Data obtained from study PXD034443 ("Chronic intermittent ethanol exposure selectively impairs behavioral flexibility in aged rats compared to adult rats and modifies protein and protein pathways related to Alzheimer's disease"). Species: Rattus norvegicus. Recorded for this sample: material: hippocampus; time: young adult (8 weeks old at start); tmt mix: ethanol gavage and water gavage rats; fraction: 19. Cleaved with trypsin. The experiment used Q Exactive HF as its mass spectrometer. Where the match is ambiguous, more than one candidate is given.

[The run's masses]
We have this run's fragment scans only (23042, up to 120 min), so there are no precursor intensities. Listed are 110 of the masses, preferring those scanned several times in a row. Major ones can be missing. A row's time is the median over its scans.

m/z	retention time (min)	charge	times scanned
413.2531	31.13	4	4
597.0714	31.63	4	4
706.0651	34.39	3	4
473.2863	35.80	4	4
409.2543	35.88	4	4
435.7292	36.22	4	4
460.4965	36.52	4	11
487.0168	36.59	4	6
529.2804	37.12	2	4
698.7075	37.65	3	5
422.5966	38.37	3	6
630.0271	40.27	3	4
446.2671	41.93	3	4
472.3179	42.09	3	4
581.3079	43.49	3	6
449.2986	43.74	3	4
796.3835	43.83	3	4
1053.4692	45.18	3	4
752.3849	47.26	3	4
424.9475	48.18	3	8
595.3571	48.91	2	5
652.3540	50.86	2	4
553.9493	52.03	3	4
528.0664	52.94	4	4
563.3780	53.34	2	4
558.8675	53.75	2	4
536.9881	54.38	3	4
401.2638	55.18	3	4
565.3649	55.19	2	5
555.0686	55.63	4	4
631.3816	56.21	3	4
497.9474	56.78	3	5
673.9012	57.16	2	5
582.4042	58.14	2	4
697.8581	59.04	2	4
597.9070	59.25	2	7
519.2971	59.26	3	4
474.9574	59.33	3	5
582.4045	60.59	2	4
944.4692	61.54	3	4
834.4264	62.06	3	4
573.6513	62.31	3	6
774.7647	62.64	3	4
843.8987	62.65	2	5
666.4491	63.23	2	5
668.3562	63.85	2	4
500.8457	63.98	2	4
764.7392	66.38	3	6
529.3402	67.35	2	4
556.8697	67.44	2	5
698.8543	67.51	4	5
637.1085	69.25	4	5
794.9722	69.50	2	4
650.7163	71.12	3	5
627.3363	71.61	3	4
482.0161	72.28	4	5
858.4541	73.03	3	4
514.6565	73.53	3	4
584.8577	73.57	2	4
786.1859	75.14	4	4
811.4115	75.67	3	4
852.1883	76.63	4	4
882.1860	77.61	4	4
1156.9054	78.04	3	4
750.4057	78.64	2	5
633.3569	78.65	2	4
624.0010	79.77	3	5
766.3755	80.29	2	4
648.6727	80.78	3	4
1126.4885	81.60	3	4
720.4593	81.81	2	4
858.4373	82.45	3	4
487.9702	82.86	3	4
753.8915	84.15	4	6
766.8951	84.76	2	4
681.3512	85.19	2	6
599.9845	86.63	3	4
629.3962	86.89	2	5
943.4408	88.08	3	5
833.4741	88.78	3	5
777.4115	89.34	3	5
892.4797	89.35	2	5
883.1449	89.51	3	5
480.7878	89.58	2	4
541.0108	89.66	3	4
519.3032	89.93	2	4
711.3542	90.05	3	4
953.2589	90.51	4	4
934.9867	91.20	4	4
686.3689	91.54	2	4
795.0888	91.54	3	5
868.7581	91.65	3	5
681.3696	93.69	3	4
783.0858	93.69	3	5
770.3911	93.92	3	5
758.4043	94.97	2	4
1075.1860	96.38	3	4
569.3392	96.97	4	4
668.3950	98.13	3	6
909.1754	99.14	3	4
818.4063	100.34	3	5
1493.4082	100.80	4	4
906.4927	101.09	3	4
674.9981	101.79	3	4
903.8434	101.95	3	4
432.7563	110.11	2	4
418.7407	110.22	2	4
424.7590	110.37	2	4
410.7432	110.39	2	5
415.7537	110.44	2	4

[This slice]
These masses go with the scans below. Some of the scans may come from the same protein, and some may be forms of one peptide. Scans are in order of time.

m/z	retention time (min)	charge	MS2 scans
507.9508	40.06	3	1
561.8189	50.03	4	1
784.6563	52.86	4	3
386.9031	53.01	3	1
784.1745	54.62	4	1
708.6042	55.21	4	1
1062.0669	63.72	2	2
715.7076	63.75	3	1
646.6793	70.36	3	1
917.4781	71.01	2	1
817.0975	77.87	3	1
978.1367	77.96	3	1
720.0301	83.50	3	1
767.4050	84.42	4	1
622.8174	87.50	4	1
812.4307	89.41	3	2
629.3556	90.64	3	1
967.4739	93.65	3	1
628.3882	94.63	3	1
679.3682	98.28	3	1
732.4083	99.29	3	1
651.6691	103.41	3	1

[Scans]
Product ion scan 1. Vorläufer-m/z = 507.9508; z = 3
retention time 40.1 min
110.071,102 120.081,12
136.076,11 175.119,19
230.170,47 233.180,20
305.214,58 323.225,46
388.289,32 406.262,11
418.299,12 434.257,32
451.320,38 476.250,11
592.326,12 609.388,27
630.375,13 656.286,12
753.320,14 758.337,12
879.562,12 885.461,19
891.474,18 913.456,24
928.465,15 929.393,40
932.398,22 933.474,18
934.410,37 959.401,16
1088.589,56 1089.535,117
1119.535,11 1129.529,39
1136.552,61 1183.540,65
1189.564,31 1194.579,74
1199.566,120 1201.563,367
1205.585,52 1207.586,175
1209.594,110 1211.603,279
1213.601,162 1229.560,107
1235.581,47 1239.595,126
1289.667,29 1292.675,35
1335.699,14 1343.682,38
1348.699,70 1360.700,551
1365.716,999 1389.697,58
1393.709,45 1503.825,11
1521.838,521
Fragment annotation: no ion series assigned
Proposed peptide: no confident match

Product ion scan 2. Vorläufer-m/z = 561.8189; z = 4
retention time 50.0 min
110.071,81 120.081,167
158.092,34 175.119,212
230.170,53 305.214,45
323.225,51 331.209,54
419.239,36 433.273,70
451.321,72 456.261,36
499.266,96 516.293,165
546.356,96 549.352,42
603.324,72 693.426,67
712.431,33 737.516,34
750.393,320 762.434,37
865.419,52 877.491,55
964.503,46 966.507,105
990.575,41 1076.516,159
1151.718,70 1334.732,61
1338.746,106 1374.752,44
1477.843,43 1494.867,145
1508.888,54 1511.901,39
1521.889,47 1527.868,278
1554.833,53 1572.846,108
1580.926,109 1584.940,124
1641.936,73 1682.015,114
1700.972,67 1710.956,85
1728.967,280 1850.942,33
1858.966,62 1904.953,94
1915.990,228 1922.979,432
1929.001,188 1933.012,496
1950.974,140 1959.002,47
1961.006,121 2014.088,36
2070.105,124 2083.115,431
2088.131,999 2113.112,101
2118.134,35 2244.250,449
Fragment annotation:
120.081 → imm F
158.092 → y1-NH3
175.119 → y1
305.214 → intact tag
419.239 → y3
499.266 → y4-NH3
516.293 → y4
603.324 → y5
737.516 → b1
750.393 → y6
865.419 → y7
1076.516 → y9
1151.718 → b4-NH3
1477.843 → b7-NH3
1494.867 → b7
1641.936 → b8
1700.972 → a9
1710.956 → b9-H2O
1728.967 → b9
2244.250 → precursor
Proposed peptide: [+304.2071]-K[+304.2071]FQRPNDFSPPFR (99%)
From: Glutamate receptor ionotropic, NMDA 2B (Grin2b, Q00960)

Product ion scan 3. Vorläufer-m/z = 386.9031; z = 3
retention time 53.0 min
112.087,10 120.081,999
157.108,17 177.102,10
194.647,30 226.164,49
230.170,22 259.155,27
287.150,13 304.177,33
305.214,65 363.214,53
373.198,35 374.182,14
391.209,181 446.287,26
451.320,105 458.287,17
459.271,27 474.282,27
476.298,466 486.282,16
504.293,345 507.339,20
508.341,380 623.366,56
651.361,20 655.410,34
Fragment annotation:
112.087 → imm R-NH3
120.081 → imm F
226.164 → y1²⁺
287.150 → b2-NH3
304.177 → b2
305.214 → intact tag
363.214 → a3
373.198 → b3-H2O
374.182 → b3-NH3
391.209 → b3
451.320 → y1
476.298 → a4
486.282 → b4-H2O
504.293 → b4
508.341 → y2
623.366 → a5
651.361 → b5
655.410 → y3
Proposed peptide: RFSLFGK[+304.2071] (98%)
From: Spectrin beta chain (Sptbn1, A6JQC5)

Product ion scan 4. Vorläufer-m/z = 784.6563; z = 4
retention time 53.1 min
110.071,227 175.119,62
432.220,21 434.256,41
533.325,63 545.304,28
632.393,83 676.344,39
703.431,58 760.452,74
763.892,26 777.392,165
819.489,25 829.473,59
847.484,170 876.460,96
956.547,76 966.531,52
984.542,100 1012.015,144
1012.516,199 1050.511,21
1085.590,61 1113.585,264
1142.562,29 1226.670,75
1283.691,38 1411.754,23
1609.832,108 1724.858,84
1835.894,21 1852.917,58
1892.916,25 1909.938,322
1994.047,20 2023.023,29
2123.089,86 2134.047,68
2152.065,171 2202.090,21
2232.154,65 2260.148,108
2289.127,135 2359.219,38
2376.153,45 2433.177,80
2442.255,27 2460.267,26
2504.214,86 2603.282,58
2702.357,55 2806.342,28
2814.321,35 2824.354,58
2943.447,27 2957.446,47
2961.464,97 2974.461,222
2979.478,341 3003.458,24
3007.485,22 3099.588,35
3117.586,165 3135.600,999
Fragment annotation:
110.071 → imm H
175.119 → y1
434.256 → b1
533.325 → b2
632.393 → b3
703.431 → b4
760.452 → b5
763.892 → b12²⁺
819.489 → a6
829.473 → b6-H2O
847.484 → b6
956.547 → a7
966.531 → b7-H2O
984.542 → b7
1085.590 → a8
1113.585 → b8
1226.670 → b9
1283.691 → b10
1411.754 → b11
2943.447 → b23-NH3
Proposed peptide: [+304.2071]-EVVAGSHELGQDYEHVTMLQERFR at M+1 (85%)
From: Spectrin beta chain (Sptbn1, A6JQC5)

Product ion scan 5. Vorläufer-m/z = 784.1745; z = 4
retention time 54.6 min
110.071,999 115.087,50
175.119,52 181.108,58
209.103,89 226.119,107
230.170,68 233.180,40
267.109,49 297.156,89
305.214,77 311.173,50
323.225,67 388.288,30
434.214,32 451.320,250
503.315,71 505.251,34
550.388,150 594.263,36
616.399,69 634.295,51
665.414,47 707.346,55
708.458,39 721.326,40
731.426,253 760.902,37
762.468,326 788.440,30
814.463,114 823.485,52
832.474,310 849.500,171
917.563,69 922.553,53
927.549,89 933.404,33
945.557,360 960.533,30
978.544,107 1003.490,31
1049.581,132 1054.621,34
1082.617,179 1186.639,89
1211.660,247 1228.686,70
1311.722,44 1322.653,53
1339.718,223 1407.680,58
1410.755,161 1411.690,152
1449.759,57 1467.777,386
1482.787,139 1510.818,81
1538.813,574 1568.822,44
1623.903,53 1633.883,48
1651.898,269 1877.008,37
Fragment annotation:
110.071 → imm H
181.108 → AH-CO internal
209.103 → AH internal
226.119 → PQ internal
267.109 → HE internal
297.156 → PQA internal
305.214 → intact tag
434.214 → PQAH internal
451.320 → y1
503.315 → b2
505.251 → PQAHA internal
550.388 → y2
616.399 → b3
634.295 → PQAHAE internal
665.414 → y3
731.426 → b4
760.902 → b12-H2O²⁺
762.468 → y4
814.463 → b5-H2O
832.474 → b5
849.500 → y5
917.563 → a6
927.549 → b6-H2O
945.557 → b6
960.533 → y6-H2O
978.544 → y6
1049.581 → y7
1054.621 → a7
1082.617 → b7
1186.639 → y8
1211.660 → b8
1311.722 → a9
1339.718 → b9
1410.755 → b10
1449.759 → b11-H2O
1467.777 → b11
1482.787 → y11
1510.818 → a12
1538.813 → b12
1623.903 → a13
1633.883 → b13-H2O
1651.898 → b13
1877.008 → b15
Proposed peptide: [+304.2071]-PTIDTLHEQAGALPQAHAESPDVK[+304.2071] (99%)
From: Spectrin beta chain (Sptbn1, A6JQC5)

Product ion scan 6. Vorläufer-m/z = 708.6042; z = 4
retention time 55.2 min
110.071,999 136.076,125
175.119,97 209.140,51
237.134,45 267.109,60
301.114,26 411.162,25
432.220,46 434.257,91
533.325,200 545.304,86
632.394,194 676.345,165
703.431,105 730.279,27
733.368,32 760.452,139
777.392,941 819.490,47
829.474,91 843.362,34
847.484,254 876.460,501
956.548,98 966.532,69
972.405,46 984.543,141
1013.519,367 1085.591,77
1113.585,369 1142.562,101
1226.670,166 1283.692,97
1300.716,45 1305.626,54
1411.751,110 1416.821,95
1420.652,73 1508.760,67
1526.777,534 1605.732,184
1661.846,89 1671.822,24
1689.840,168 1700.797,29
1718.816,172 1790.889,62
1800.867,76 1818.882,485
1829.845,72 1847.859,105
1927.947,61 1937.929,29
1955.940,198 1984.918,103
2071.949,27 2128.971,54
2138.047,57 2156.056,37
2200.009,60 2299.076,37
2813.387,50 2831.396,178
Fragment annotation:
110.071 → imm H
136.076 → imm Y
175.119 → y1
209.140 → HV-CO internal
237.134 → HV internal
267.109 → HE internal
301.114 → GQD internal
411.162 → GSHE internal
432.220 → y3
434.257 → b1
533.325 → b2
545.304 → y4
632.394 → b3
676.345 → y5
703.431 → b4
760.452 → b5
777.392 → y6
819.490 → a6
829.474 → b6-H2O
847.484 → b6
876.460 → y7
956.548 → a7
966.532 → b7-H2O
984.543 → b7
1013.519 → y8
1085.591 → a8
1113.585 → b8
1142.562 → y9
1226.670 → b9
1283.692 → b10
1305.626 → y10
1411.751 → b11
1420.652 → y11
1508.760 → b12-H2O
1526.777 → b12
1605.732 → y13
1661.846 → a13
1671.822 → b13-H2O
1689.840 → b13
1700.797 → y14-H2O
1718.816 → y14
1790.889 → a14
1800.867 → b14-H2O
1818.882 → b14
1829.845 → y15-H2O
1847.859 → y15
1927.947 → a15
1937.929 → b15-H2O
1955.940 → b15
1984.918 → y16
2071.949 → y17
2128.971 → y18
2138.047 → b17-H2O
2156.056 → b17
2200.009 → y19
2299.076 → y20
2831.396 → precursor
Proposed peptide: [+304.2071]-EVVAGSHELGQDYEHVTMLQER (99%)
From: Spectrin beta chain (Sptbn1, A6JQC5)

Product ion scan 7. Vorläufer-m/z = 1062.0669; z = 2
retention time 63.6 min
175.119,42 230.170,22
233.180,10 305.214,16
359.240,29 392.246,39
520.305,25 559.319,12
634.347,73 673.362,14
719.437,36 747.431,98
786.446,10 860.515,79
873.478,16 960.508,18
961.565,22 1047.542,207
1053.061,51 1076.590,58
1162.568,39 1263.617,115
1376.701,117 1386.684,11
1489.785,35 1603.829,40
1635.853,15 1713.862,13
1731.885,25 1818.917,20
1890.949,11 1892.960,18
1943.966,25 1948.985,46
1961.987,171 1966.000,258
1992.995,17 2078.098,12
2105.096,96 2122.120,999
Fragment annotation:
175.119 → y1
305.214 → intact tag
359.240 → y3
392.246 → b1
520.305 → b2
559.319 → y5
634.347 → b3
673.362 → y6
719.437 → a4
747.431 → b4
786.446 → y7
860.515 → b5
873.478 → y8
960.508 → y9
961.565 → b6
1047.542 → y10
1053.061 → precursor-H2O²⁺
1076.590 → b7
1162.568 → y11
1263.617 → y12
1376.701 → y13
1489.785 → y14
1603.829 → y15
1635.853 → b13
1713.862 → y16-H2O
1731.885 → y16
1818.917 → b15-NH3
Proposed peptide: [+304.2071]-SQNIITDSSSLNAEAIR (99%)
From: Spectrin beta chain (Sptbn1, A6JQC5)

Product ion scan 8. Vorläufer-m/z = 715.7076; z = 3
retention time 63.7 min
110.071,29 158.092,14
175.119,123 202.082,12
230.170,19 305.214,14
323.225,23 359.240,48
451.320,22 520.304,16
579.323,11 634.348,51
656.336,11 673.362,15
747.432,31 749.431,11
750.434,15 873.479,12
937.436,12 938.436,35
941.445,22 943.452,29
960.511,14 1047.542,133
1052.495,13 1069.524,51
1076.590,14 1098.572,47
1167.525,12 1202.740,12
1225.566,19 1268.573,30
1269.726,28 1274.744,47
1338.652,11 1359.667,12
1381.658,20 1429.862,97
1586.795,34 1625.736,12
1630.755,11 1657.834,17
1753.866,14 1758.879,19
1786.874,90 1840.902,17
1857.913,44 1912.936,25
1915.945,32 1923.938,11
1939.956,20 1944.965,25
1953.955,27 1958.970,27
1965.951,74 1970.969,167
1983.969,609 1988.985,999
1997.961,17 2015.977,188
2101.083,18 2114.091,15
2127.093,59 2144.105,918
Compared with scan 7, this peptide measures about 21.98 Da heavier. Shared peaks include scan 7's b3, b4, y1, y3, y6, y8, y9 and y10. Moved by the same mass: scan 7's b7 to 1098.572, b13 to 1657.834, y16 to 1753.866.
Fragment annotation:
158.092 → y1-NH3
175.119 → y1
305.214 → intact tag
359.240 → y3
520.304 → b2
634.348 → b3
656.336 → y6-NH3
673.362 → y6
747.432 → b4
873.479 → y8
960.511 → y9
1047.542 → y10
1098.572 → b7
1167.525 → y11-NH3
1268.573 → y12-NH3
1359.667 → b10
1381.658 → y13-NH3
1586.795 → b12
1657.834 → b13
1753.866 → y16
1758.879 → a14
1786.874 → b14
1857.913 → b15
1953.955 → b16-NH3
Proposed peptide: [+304.2071]-SQNIITDSSSLNAEAIR plus a sodium ion in place of a proton (+21.982 Da), site not determined (90%)
From: Spectrin beta chain (Sptbn1, A6JQC5)

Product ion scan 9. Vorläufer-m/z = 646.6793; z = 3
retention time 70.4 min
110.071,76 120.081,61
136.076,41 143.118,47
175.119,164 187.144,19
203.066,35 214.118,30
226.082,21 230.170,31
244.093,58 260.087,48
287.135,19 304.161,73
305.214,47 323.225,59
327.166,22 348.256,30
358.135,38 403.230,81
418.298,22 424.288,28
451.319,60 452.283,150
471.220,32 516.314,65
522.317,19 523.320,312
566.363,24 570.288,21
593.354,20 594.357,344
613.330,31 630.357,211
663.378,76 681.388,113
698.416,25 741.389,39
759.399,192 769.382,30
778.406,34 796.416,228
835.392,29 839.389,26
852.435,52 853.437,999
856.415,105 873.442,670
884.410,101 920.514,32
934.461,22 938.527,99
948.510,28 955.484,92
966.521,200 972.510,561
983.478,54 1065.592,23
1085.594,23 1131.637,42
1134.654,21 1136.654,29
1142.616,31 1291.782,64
Fragment annotation:
120.081 → imm F
175.119 → y1
203.066 → SD internal
214.118 → VN internal
226.082 → NE-H2O internal
244.093 → NE internal
260.087 → SDG internal
287.135 → y2-NH3
304.161 → y2
305.214 → intact tag
358.135 → NEN internal
403.230 → y3
424.288 → a1
452.283 → b1
471.220 → NENL internal
516.314 → y4
523.320 → b2
566.363 → a3
594.357 → b3
613.330 → y5-NH3
630.357 → y5
663.378 → b4-H2O
681.388 → b4
741.389 → y6-H2O
759.399 → y6
778.406 → b5-H2O
796.416 → b5
853.437 → b6
856.415 → y7-NH3
873.442 → y7
938.527 → a7
948.510 → b7-H2O
955.484 → y8-NH3
966.521 → b7
972.510 → y8
1065.592 → b8
1085.594 → y9
1142.616 → y10
Proposed peptide: [+304.2071]-FAASDGIVNENLVER (99%)
From: ribonucleoside-diphosphate reductase (Rrm2b, D4ADQ1)

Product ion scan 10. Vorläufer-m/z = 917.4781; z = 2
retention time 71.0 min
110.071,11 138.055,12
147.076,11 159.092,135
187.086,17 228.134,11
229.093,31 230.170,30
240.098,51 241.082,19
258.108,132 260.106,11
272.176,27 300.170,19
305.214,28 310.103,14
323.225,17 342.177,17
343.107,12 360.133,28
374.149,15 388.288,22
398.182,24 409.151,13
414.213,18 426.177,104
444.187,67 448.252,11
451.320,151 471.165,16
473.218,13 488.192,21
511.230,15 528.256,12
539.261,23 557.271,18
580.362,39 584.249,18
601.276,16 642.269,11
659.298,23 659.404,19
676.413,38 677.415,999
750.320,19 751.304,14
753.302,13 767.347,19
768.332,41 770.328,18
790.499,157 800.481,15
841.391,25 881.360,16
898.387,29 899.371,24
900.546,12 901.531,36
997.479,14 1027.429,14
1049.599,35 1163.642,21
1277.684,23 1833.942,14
Fragment annotation:
159.092 → imm W
228.134 → LN internal
229.093 → NN internal
240.098 → b2-H2O
241.082 → b2-NH3
258.108 → b2
260.106 → MQ internal
272.176 → WL-CO internal
300.170 → WL internal
305.214 → intact tag
342.177 → LNN internal
360.133 → NNM internal
374.149 → NMQ internal
414.213 → WLN internal
426.177 → b3-H2O
444.187 → b3
451.320 → y1
473.218 → LNNM internal
488.192 → NNMQ internal
528.256 → WLNN internal
539.261 → b4-H2O
557.271 → b4
580.362 → y2
659.404 → y3-H2O
677.415 → y3
767.347 → b6-H2O
768.332 → b6-NH3
790.499 → y4
898.387 → b7-H2O
899.371 → b7-NH3
900.546 → y5-H2O
901.531 → y5-NH3
1027.429 → b8-NH3
1049.599 → y6
1163.642 → y7
1277.684 → y8
1833.942 → precursor
Proposed peptide: EQWLNNMQIPEK[+304.2071] (99%)
From: Spectrin beta chain (Sptbn1, A6JQC5)

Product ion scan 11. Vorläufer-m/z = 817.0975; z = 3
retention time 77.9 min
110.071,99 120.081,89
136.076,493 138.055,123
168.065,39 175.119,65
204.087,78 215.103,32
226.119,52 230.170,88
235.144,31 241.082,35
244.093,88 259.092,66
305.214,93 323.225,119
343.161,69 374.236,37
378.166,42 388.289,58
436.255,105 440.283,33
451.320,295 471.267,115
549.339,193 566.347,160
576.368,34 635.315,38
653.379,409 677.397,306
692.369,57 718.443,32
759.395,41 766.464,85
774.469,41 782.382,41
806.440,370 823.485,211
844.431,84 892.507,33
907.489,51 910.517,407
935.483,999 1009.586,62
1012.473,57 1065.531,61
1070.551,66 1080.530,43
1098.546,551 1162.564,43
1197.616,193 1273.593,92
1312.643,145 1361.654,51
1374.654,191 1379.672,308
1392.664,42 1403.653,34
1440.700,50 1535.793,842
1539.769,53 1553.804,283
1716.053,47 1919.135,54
Fragment annotation:
136.076 → imm Y
215.103 → VD internal
241.082 → EE-H2O internal
244.093 → DQ internal
259.092 → EE internal
305.214 → intact tag
343.161 → VDQ internal
378.166 → YVD internal
436.255 → b1
451.320 → y1
549.339 → b2
566.347 → y2
653.379 → y3
677.397 → b3
766.464 → y4
806.440 → b4
823.485 → y5
892.507 → y6-H2O
907.489 → a5
910.517 → y6
935.483 → b5
1009.586 → y7
1070.551 → a6
1080.530 → b6-H2O
1098.546 → b6
1197.616 → b7
1312.643 → b8
1440.700 → b9
1539.769 → b10
Proposed peptide: [+304.2071]-MIQEEYVDQVSGLSDK[+304.2071] (99%)
From: Glutamate receptor ionotropic, NMDA 2B (Grin2b, Q00960)

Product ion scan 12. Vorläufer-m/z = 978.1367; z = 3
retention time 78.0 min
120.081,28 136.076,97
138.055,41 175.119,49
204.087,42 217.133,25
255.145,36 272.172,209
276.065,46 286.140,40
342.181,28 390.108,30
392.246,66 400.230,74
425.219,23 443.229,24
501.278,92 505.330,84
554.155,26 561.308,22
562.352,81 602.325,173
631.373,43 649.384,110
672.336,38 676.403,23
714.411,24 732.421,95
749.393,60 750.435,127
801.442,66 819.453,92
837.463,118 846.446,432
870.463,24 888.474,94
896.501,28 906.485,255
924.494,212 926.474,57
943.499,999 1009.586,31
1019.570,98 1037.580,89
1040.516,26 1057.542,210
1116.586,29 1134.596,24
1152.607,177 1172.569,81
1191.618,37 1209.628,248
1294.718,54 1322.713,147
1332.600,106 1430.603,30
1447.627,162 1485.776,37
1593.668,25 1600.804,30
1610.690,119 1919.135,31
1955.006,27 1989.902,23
Fragment annotation:
120.081 → imm F
136.076 → imm Y
175.119 → y1
255.145 → y2-NH3
272.172 → y2
276.065 → DC[+57.0215] internal
286.140 → IDG internal
342.181 → PPF internal
390.108 → C[+57.0215]DN internal
392.246 → b1
400.230 → y3
443.229 → PPFT internal
501.278 → y4
505.330 → b2
554.155 → YDC[+57.0215]D internal
562.352 → b3
602.325 → y5
631.373 → b4-H2O
649.384 → b4
672.336 → PPFTTQ internal
732.421 → b5-H2O
749.393 → y6
750.435 → b5
819.453 → b6-H2O
837.463 → b6
846.446 → y7
896.501 → a7
906.485 → b7-H2O
924.494 → b7
926.474 → y8-NH3
943.499 → y8
1009.586 → a8
1019.570 → b8-H2O
1037.580 → b8
1040.516 → y9-NH3
1057.542 → y9
1134.596 → b9-H2O
1152.607 → b9
1172.569 → y10
1191.618 → b10-H2O
1209.628 → b10
1294.718 → a11
1322.713 → b11
1332.600 → y11
1430.603 → y12-NH3
1447.627 → y12
1485.776 → b12
1593.668 → y13-NH3
1600.804 → b13
1610.690 → y13
1989.902 → b16
Proposed peptide: [+304.2071]-SIGSTSSIDGLYDC[+57.0215]DNPPFTTQPR (99%)
From: Glutamate receptor ionotropic, NMDA 2B (Grin2b, Q00960)

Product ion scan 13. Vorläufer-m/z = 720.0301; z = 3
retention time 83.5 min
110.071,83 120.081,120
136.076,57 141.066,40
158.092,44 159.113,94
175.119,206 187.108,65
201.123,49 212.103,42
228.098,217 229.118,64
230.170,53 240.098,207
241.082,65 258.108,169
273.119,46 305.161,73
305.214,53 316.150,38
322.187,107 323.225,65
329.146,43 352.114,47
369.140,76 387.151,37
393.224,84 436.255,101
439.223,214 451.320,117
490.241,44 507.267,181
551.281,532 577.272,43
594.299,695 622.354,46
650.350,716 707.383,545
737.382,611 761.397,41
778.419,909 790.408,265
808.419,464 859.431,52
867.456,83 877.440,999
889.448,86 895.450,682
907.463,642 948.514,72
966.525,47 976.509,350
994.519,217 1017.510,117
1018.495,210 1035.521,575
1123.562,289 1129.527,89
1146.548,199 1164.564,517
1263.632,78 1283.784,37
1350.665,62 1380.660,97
Fragment annotation:
120.081 → imm F
158.092 → y1-NH3
159.113 → VS-CO internal
175.119 → y1
187.108 → VS internal
201.123 → LS internal
229.118 → VE internal
240.098 → EQ-H2O internal
258.108 → EQ internal
273.119 → SNA internal
305.161 → y2-NH3
305.214 → intact tag
316.150 → SVE internal
322.187 → y2
329.146 → QEA internal
369.140 → EQE-H2O internal
387.151 → EQE internal
393.224 → y3
436.255 → b1
490.241 → y4-NH3
507.267 → y4
551.281 → b2
577.272 → y5-NH3
594.299 → y5
622.354 → a3
650.350 → b3
707.383 → y6
737.382 → b4
761.397 → y7-NH3
778.419 → y7
790.408 → b5-H2O
808.419 → b5
867.456 → a6
877.440 → b6-H2O
889.448 → y8-H2O
895.450 → b6
907.463 → y8
966.525 → a7
976.509 → b7-H2O
994.519 → b7
1017.510 → y9-H2O
1018.495 → y9-NH3
1035.521 → y9
1123.562 → b8
1146.548 → y10-H2O
1164.564 → y10
1263.632 → y11
1350.665 → y12
1380.660 → b10
Proposed peptide: [+304.2071]-MDVSASVEQEALSNAFR (99%)
From: non-specific serine/threonine protein kinase (Ttbk1, A0A8I5ZQS3)

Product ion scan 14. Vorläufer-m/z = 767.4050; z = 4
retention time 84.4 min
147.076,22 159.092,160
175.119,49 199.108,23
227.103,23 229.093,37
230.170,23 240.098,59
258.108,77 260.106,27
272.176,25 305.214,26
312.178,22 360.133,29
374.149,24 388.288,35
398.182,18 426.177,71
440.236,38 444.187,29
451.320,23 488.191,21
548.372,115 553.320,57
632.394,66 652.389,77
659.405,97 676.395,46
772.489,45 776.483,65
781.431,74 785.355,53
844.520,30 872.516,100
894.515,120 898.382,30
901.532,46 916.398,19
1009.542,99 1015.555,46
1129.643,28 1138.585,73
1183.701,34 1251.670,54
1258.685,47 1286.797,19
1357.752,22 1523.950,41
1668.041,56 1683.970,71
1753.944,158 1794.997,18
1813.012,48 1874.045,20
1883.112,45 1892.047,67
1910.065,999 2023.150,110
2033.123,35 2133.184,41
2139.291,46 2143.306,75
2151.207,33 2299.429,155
Against scan 10, this peptide measures about 1232.65 Da heavier. The peaks in common include that scan's b2 and b3. Shifted by that mass: scan 10's y1 to 1683.970 (y11 here), y2 to 1813.012 (y12 here), y3 to 1910.065 (y13 here), y4 to 2023.150 (y14 here).
Fragment annotation:
159.092 → imm W
175.119 → y1
199.108 → PE-CO internal
227.103 → PE internal
229.093 → NN internal
240.098 → b2-H2O
258.108 → b2
260.106 → MQ internal
305.214 → intact tag
312.178 → y2
360.133 → NNM internal
374.149 → NMQ internal
426.177 → b3-H2O
440.236 → y3
444.187 → b3
488.191 → NNMQ internal
553.320 → y4
652.389 → y5
659.405 → PEK[+304.2071] internal
772.489 → IPEK[+304.2071] internal
781.431 → y6
785.355 → b6
894.515 → y7
898.382 → b7-H2O
901.532 → PEK[+304.2071]LE internal
916.398 → b7
1009.542 → y8
1138.585 → y9
1251.670 → y10
1683.970 → y11
1794.997 → y12-H2O
1813.012 → y12
1892.047 → y13-H2O
1910.065 → y13
2023.150 → y14
2133.184 → y15-H2O
2151.207 → y15
Proposed peptide: EQWLNNMQIPEK[+304.2071]LEDLEVIQHR (99%)
From: Spectrin beta chain (Sptbn1, A6JQC5)

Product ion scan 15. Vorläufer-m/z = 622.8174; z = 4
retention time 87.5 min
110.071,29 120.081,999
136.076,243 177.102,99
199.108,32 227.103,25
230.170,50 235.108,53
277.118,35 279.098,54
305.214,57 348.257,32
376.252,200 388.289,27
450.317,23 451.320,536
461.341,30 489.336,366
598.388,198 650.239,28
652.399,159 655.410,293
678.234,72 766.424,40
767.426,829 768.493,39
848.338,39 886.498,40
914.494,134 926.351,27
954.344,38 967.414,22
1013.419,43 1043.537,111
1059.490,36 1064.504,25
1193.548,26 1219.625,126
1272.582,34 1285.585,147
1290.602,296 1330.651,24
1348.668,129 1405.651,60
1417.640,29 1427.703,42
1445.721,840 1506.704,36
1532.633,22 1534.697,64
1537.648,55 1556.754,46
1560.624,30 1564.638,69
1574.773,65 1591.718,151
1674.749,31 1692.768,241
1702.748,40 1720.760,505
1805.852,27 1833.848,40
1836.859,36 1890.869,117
Fragment annotation:
120.081 → imm F
136.076 → imm Y
199.108 → EP-CO internal
227.103 → EP internal
277.118 → FE internal
279.098 → YD internal
305.214 → intact tag
348.257 → a1
376.252 → b1
451.320 → y1
461.341 → a2
489.336 → b2
598.388 → y2
652.399 → b3
655.410 → y3
678.234 → PENE[+21.9819]GE internal
767.426 → b4
768.493 → y4
886.498 → a5
914.494 → b5
1043.537 → b6
1219.625 → y8
1330.651 → y9-H2O
1348.668 → y9
1427.703 → y10-H2O
1445.721 → y10
1506.704 → a10
1534.697 → b10
1556.754 → y11-H2O
1574.773 → y11
1591.718 → b11
1692.768 → a12
1702.748 → b12-H2O
1720.760 → b12
1805.852 → a13
1833.848 → b13
1836.859 → y13
1890.869 → b14
Proposed peptide: [+304.2071]-ALYDFEPENEGELGFK[+304.2071] + a sodium ion in place of a proton (+21.982 Da) (site open) (90%)
From: Endophilin-A1 (Sh3gl2, O35179)

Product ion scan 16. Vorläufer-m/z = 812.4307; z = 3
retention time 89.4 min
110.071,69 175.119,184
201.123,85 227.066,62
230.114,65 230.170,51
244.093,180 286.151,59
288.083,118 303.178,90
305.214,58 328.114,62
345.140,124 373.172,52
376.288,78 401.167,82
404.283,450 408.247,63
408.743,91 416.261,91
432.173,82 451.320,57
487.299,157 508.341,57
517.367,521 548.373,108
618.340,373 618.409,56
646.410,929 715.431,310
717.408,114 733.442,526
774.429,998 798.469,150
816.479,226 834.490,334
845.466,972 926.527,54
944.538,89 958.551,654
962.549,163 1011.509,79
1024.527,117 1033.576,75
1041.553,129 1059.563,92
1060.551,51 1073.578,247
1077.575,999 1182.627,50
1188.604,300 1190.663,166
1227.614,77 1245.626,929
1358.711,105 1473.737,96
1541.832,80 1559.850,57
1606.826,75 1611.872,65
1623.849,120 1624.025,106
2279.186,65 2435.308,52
Fragment annotation:
175.119 → y1
230.114 → TQ internal
244.093 → QD internal
286.151 → y2-NH3
288.083 → GN[+0.9840]D internal
303.178 → y2
305.214 → intact tag
345.140 → TQD internal
376.288 → a1
401.167 → DLGN[+0.9840] internal
404.283 → b1
416.261 → y3
432.173 → STQD internal
487.299 → y4
517.367 → b2
618.340 → y5
618.409 → a3
646.410 → b3
715.431 → b4-H2O
717.408 → y6
733.442 → b4
774.429 → y7
816.479 → b5-H2O
834.490 → b5
845.466 → y8
944.538 → b6-H2O
958.551 → y9
962.549 → b6
1059.563 → b7-H2O
1060.551 → b7-NH3
1073.578 → y10
1077.575 → b7
1188.604 → y11
1190.663 → b8
1227.614 → y12-H2O
1245.626 → y12
1358.711 → y13
1473.737 → y14
Proposed peptide: [+304.2071]-VIESTQDLGN[+0.9840]DLAGVMALQR (99%)
From: Spectrin beta chain (Sptbn1, A6JQC5)

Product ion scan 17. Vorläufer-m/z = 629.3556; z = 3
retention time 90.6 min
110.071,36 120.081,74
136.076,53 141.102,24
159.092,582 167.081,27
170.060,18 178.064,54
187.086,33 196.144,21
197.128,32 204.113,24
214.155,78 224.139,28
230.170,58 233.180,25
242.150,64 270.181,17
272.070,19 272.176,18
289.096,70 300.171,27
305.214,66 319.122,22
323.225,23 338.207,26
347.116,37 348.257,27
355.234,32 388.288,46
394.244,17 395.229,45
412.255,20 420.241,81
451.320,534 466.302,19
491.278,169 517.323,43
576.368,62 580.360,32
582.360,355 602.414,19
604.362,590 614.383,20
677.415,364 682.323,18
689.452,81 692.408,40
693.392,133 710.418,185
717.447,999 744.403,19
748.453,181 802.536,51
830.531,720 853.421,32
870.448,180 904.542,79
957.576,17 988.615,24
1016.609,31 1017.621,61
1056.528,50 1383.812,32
Fragment annotation:
159.092 → imm W
272.176 → LW-CO internal
289.096 → C[+57.0215]Q internal
300.171 → LW internal
305.214 → intact tag
319.122 → WC[+57.0215]-CO internal
347.116 → WC[+57.0215] internal
420.241 → b1
451.320 → y1
491.278 → b2
576.368 → a3
582.360 → y2
604.362 → b3
689.452 → a4
692.408 → y3-H2O
693.392 → y3-NH3
710.418 → y3
717.447 → b4
802.536 → a5
830.531 → b5
853.421 → y4-NH3
870.448 → y4
988.615 → a6
1016.609 → b6
1056.528 → y5
Proposed peptide: [+304.2071]-DALLLWC[+57.0215]QMK[+304.2071] (99%)
From: Spectrin beta chain (Sptbn1, A6JQC5)

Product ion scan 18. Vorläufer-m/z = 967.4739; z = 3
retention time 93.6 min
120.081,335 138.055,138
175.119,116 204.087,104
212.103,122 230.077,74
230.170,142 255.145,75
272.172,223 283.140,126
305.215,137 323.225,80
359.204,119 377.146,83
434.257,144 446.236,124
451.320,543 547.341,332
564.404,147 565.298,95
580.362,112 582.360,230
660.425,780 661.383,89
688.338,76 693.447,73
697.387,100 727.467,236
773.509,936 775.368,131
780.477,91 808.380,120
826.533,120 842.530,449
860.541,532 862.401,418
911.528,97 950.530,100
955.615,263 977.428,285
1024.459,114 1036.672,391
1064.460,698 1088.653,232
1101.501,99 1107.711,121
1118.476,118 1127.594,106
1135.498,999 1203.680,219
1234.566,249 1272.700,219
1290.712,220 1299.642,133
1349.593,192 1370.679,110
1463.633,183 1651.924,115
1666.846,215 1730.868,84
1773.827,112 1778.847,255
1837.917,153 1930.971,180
Fragment annotation:
120.081 → imm F
175.119 → y1
230.077 → ND internal
255.145 → y2-NH3
272.172 → y2
305.215 → intact tag
359.204 → y3
377.146 → FND internal
434.257 → b1
446.236 → y4
547.341 → b2
660.425 → b3
688.338 → y6
773.509 → b4
775.368 → y7
842.530 → b5-H2O
860.541 → b5
862.401 → y8
955.615 → b6-H2O
977.428 → y9
1064.460 → y10
1088.653 → b7
1118.476 → y11-NH3
1135.498 → y11
1203.680 → b8
1234.566 → y12
1272.700 → b9-H2O
1290.712 → b9
1349.593 → y13
1463.633 → y14
1666.846 → b12
Proposed peptide: [+304.2071]-ELLLSLDDSFNDVASDSSNQSSPR (99%)
From: RING-type E3 ubiquitin transferase (Trim36, F1LY63)

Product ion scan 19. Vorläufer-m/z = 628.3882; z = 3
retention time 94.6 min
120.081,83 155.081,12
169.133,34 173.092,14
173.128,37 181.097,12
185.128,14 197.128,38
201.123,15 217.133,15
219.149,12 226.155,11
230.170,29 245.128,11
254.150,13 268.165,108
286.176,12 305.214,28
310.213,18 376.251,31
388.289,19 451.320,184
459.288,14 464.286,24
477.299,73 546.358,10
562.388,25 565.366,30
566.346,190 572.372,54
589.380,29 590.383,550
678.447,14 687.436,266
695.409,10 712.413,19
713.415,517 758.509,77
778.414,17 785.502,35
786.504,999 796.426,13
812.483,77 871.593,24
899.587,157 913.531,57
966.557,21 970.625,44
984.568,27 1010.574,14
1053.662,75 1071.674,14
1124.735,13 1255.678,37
Fragment annotation:
120.081 → imm F
155.081 → AT-H2O internal
169.133 → PV-CO internal
173.092 → AT internal
173.128 → TV-CO internal
185.128 → IA internal
197.128 → PV internal
201.123 → TV internal
268.165 → IAT-H2O internal
286.176 → IAT internal
305.214 → intact tag
310.213 → LPV internal
376.251 → b1
451.320 → y1
459.288 → b2-H2O
477.299 → b2
562.388 → a3
566.346 → y2
572.372 → b3-H2O
590.383 → b3
687.436 → b4
695.409 → y3-H2O
713.415 → y3
758.509 → a5
786.504 → b5
812.483 → y4
871.593 → a6
899.587 → b6
913.531 → y5
966.557 → y6-H2O
970.625 → b7
984.568 → y6
1053.662 → b8-H2O
1071.674 → b8
Proposed peptide: [+304.2071]-ATLPVIATVFDK[+304.2071] (99%)
From: Regulator of MON1-CCZ1 complex (Rmc1, Q5PPI8)

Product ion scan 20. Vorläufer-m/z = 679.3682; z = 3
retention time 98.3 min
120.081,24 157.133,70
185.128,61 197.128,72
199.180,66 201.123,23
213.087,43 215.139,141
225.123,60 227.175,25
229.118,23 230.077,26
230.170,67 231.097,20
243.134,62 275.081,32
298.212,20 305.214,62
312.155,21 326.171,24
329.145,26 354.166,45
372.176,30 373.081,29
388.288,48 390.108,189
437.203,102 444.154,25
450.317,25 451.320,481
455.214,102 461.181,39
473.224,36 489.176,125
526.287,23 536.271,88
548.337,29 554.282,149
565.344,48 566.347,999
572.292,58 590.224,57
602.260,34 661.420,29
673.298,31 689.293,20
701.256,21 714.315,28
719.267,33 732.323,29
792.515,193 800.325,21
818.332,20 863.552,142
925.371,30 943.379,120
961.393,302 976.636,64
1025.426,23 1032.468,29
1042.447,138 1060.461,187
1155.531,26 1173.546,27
Fragment annotation:
157.133 → LA-CO internal
185.128 → LA internal
199.180 → LL-CO internal
201.123 → TV internal
213.087 → ET-H2O internal
215.139 → a2
225.123 → b2-H2O
227.175 → LL internal
229.118 → LD internal
230.077 → ND internal
231.097 → ET internal
243.134 → b2
275.081 → C[+57.0215]N internal
298.212 → LAL internal
305.214 → intact tag
329.145 → NDV internal
354.166 → b3-H2O
372.176 → b3
390.108 → C[+57.0215]ND internal
451.320 → y1
455.214 → b4-H2O
473.224 → b4
489.176 → VC[+57.0215]ND internal
548.337 → y2-H2O
554.282 → b5-H2O
566.347 → y2
572.292 → b5
661.420 → y3-H2O
714.315 → b6-H2O
732.323 → b6
792.515 → y4
863.552 → y5
943.379 → b8-H2O
961.393 → b8
976.636 → y6
1032.468 → a9
1042.447 → b9-H2O
1060.461 → b9
1155.531 → b10-H2O
1173.546 → b10
Proposed peptide: ELETVC[+57.0215]NDVLALLDK[+304.2071] (99%)
From: 14-3-3 protein eta (Ywhah, P68511)

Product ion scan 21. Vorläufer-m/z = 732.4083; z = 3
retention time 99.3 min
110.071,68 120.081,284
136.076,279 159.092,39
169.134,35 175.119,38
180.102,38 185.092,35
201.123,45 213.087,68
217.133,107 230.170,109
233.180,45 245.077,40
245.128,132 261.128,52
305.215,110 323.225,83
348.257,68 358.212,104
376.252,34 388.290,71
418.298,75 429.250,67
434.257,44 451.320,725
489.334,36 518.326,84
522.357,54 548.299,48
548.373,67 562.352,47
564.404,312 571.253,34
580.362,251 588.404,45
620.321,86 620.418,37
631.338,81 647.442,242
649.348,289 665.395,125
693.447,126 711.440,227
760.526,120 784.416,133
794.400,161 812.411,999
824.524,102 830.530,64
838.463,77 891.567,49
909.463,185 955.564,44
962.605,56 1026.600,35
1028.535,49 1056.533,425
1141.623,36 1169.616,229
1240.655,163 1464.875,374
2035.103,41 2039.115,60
Fragment annotation:
120.081 → imm F
136.076 → imm Y
217.133 → PF-CO internal
245.128 → PF internal
261.128 → IM[+15.9949] internal
305.215 → intact tag
358.212 → PFL internal
429.250 → PFLA internal
434.257 → b1
451.320 → y1
548.299 → b2
564.404 → y2
631.338 → b3-H2O
647.442 → y3-CH4SO
649.348 → b3
711.440 → y3
760.526 → y4-CH4SO
784.416 → a4
794.400 → b4-H2O
812.411 → b4
824.524 → y4
891.567 → y5-CH4SO
909.463 → b5
955.564 → y5
962.605 → y6-CH4SO
1026.600 → y6
1028.535 → a6
1056.533 → b6
1141.623 → a7
1169.616 → b7
1240.655 → b8
Proposed peptide: [+304.2071]-ENTYPFLAMIM[+15.9949]LK[+304.2071] (99%)
From: FAS-associated factor 2 (Faf2, Q5BK32)

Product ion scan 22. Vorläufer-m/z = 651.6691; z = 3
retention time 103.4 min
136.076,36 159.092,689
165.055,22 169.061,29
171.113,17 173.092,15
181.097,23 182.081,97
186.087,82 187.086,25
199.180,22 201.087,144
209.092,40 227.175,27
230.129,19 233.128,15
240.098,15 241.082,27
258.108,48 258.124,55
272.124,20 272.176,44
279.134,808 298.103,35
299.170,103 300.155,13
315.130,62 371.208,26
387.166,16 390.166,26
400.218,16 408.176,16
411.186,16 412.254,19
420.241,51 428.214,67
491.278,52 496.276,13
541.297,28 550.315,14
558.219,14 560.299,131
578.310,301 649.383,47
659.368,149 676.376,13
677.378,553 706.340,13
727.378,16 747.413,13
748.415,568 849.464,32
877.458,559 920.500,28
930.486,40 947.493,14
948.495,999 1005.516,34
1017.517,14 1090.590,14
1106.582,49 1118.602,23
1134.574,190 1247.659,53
Fragment annotation:
136.076 → imm Y
159.092 → imm W
171.113 → VA internal
173.092 → AE-CO internal
182.081 → y1
186.087 → GQ internal
199.180 → LL-CO internal
201.087 → AE internal
227.175 → LL internal
230.129 → AW-CO internal
240.098 → QE-H2O internal
258.108 → QE internal
258.124 → AW internal
272.124 → AEA internal
279.134 → y2
299.170 → LGQ internal
300.155 → VAE internal
315.130 → GQE internal
371.208 → AWL internal
387.166 → EAW internal
390.166 → y3-H2O
408.176 → y3
412.254 → LLGQ internal
420.241 → b1
428.214 → LGQE internal
491.278 → b2
550.315 → a3
560.299 → b3-H2O
578.310 → b3
649.383 → a4
659.368 → b4-H2O
677.378 → b4
706.340 → y6
748.415 → b5
849.464 → a6
877.458 → b6
920.500 → a7
930.486 → b7-H2O
948.495 → b7
1106.582 → a8
1134.574 → b8
1247.659 → b9
Proposed peptide: [+304.2071]-DASVAEAWLLGQEPY (99%)
From: Spectrin beta chain (Sptbn1, A6JQC5)

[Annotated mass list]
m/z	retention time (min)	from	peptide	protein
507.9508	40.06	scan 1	unknown	-
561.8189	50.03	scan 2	[+304.2071]-K[+304.2071]FQRPNDFSPPFR	Grin2b
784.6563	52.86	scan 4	[+304.2071]-EVVAGSHELGQDYEHVTMLQERFR at M+1	Sptbn1
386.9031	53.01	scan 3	RFSLFGK[+304.2071]	Sptbn1
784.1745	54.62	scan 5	[+304.2071]-PTIDTLHEQAGALPQAHAESPDVK[+304.2071]	Sptbn1
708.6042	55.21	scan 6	[+304.2071]-EVVAGSHELGQDYEHVTMLQER	Sptbn1
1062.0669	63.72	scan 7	[+304.2071]-SQNIITDSSSLNAEAIR	Sptbn1
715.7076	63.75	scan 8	[+304.2071]-SQNIITDSSSLNAEAIR + a sodium ion in place of a proton (+21.982 Da) (site open)	Sptbn1
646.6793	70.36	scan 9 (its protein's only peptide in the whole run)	[+304.2071]-FAASDGIVNENLVER	Rrm2b (rests on one peptide)
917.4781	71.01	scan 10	EQWLNNMQIPEK[+304.2071]	Sptbn1
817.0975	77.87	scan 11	[+304.2071]-MIQEEYVDQVSGLSDK[+304.2071]	Grin2b
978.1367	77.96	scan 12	[+304.2071]-SIGSTSSIDGLYDC[+57.0215]DNPPFTTQPR	Grin2b
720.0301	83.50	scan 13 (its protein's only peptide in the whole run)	[+304.2071]-MDVSASVEQEALSNAFR	Ttbk1 (rests on one peptide)
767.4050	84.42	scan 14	EQWLNNMQIPEK[+304.2071]LEDLEVIQHR	Sptbn1
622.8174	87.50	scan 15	[+304.2071]-ALYDFEPENEGELGFK[+304.2071] plus a sodium ion in place of a proton (+21.982 Da), site not determined	Sh3gl2
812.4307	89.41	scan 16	[+304.2071]-VIESTQDLGN[+0.9840]DLAGVMALQR	Sptbn1
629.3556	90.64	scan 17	[+304.2071]-DALLLWC[+57.0215]QMK[+304.2071]	Sptbn1
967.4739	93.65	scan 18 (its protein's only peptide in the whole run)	[+304.2071]-ELLLSLDDSFNDVASDSSNQSSPR	Trim36 (rests on one peptide)
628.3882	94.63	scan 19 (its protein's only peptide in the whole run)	[+304.2071]-ATLPVIATVFDK[+304.2071]	Rmc1 (rests on one peptide)
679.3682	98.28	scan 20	ELETVC[+57.0215]NDVLALLDK[+304.2071]	Ywhah
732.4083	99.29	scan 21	[+304.2071]-ENTYPFLAMIM[+15.9949]LK[+304.2071]	Faf2
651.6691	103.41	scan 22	[+304.2071]-DASVAEAWLLGQEPY	Sptbn1

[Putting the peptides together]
- Scans 2, 11 and 12: 3 peptides of Glutamate receptor ionotropic, NMDA 2B (Grin2b, Q00960). These scans cover residues 654-682 and 993-1016 of its 1482 residues.
- Scans 3, 4, 5, 6, 7, 8, 10, 14, 16, 17 and 22: 10 peptides of Spectrin beta chain (Sptbn1, A6JQC5). These scans cover residues 177-186, 798-821, 869-890, 977-996, 1548-1564, 1718-1741, 2025-2039 and 2355-2361 of its 2363 residues.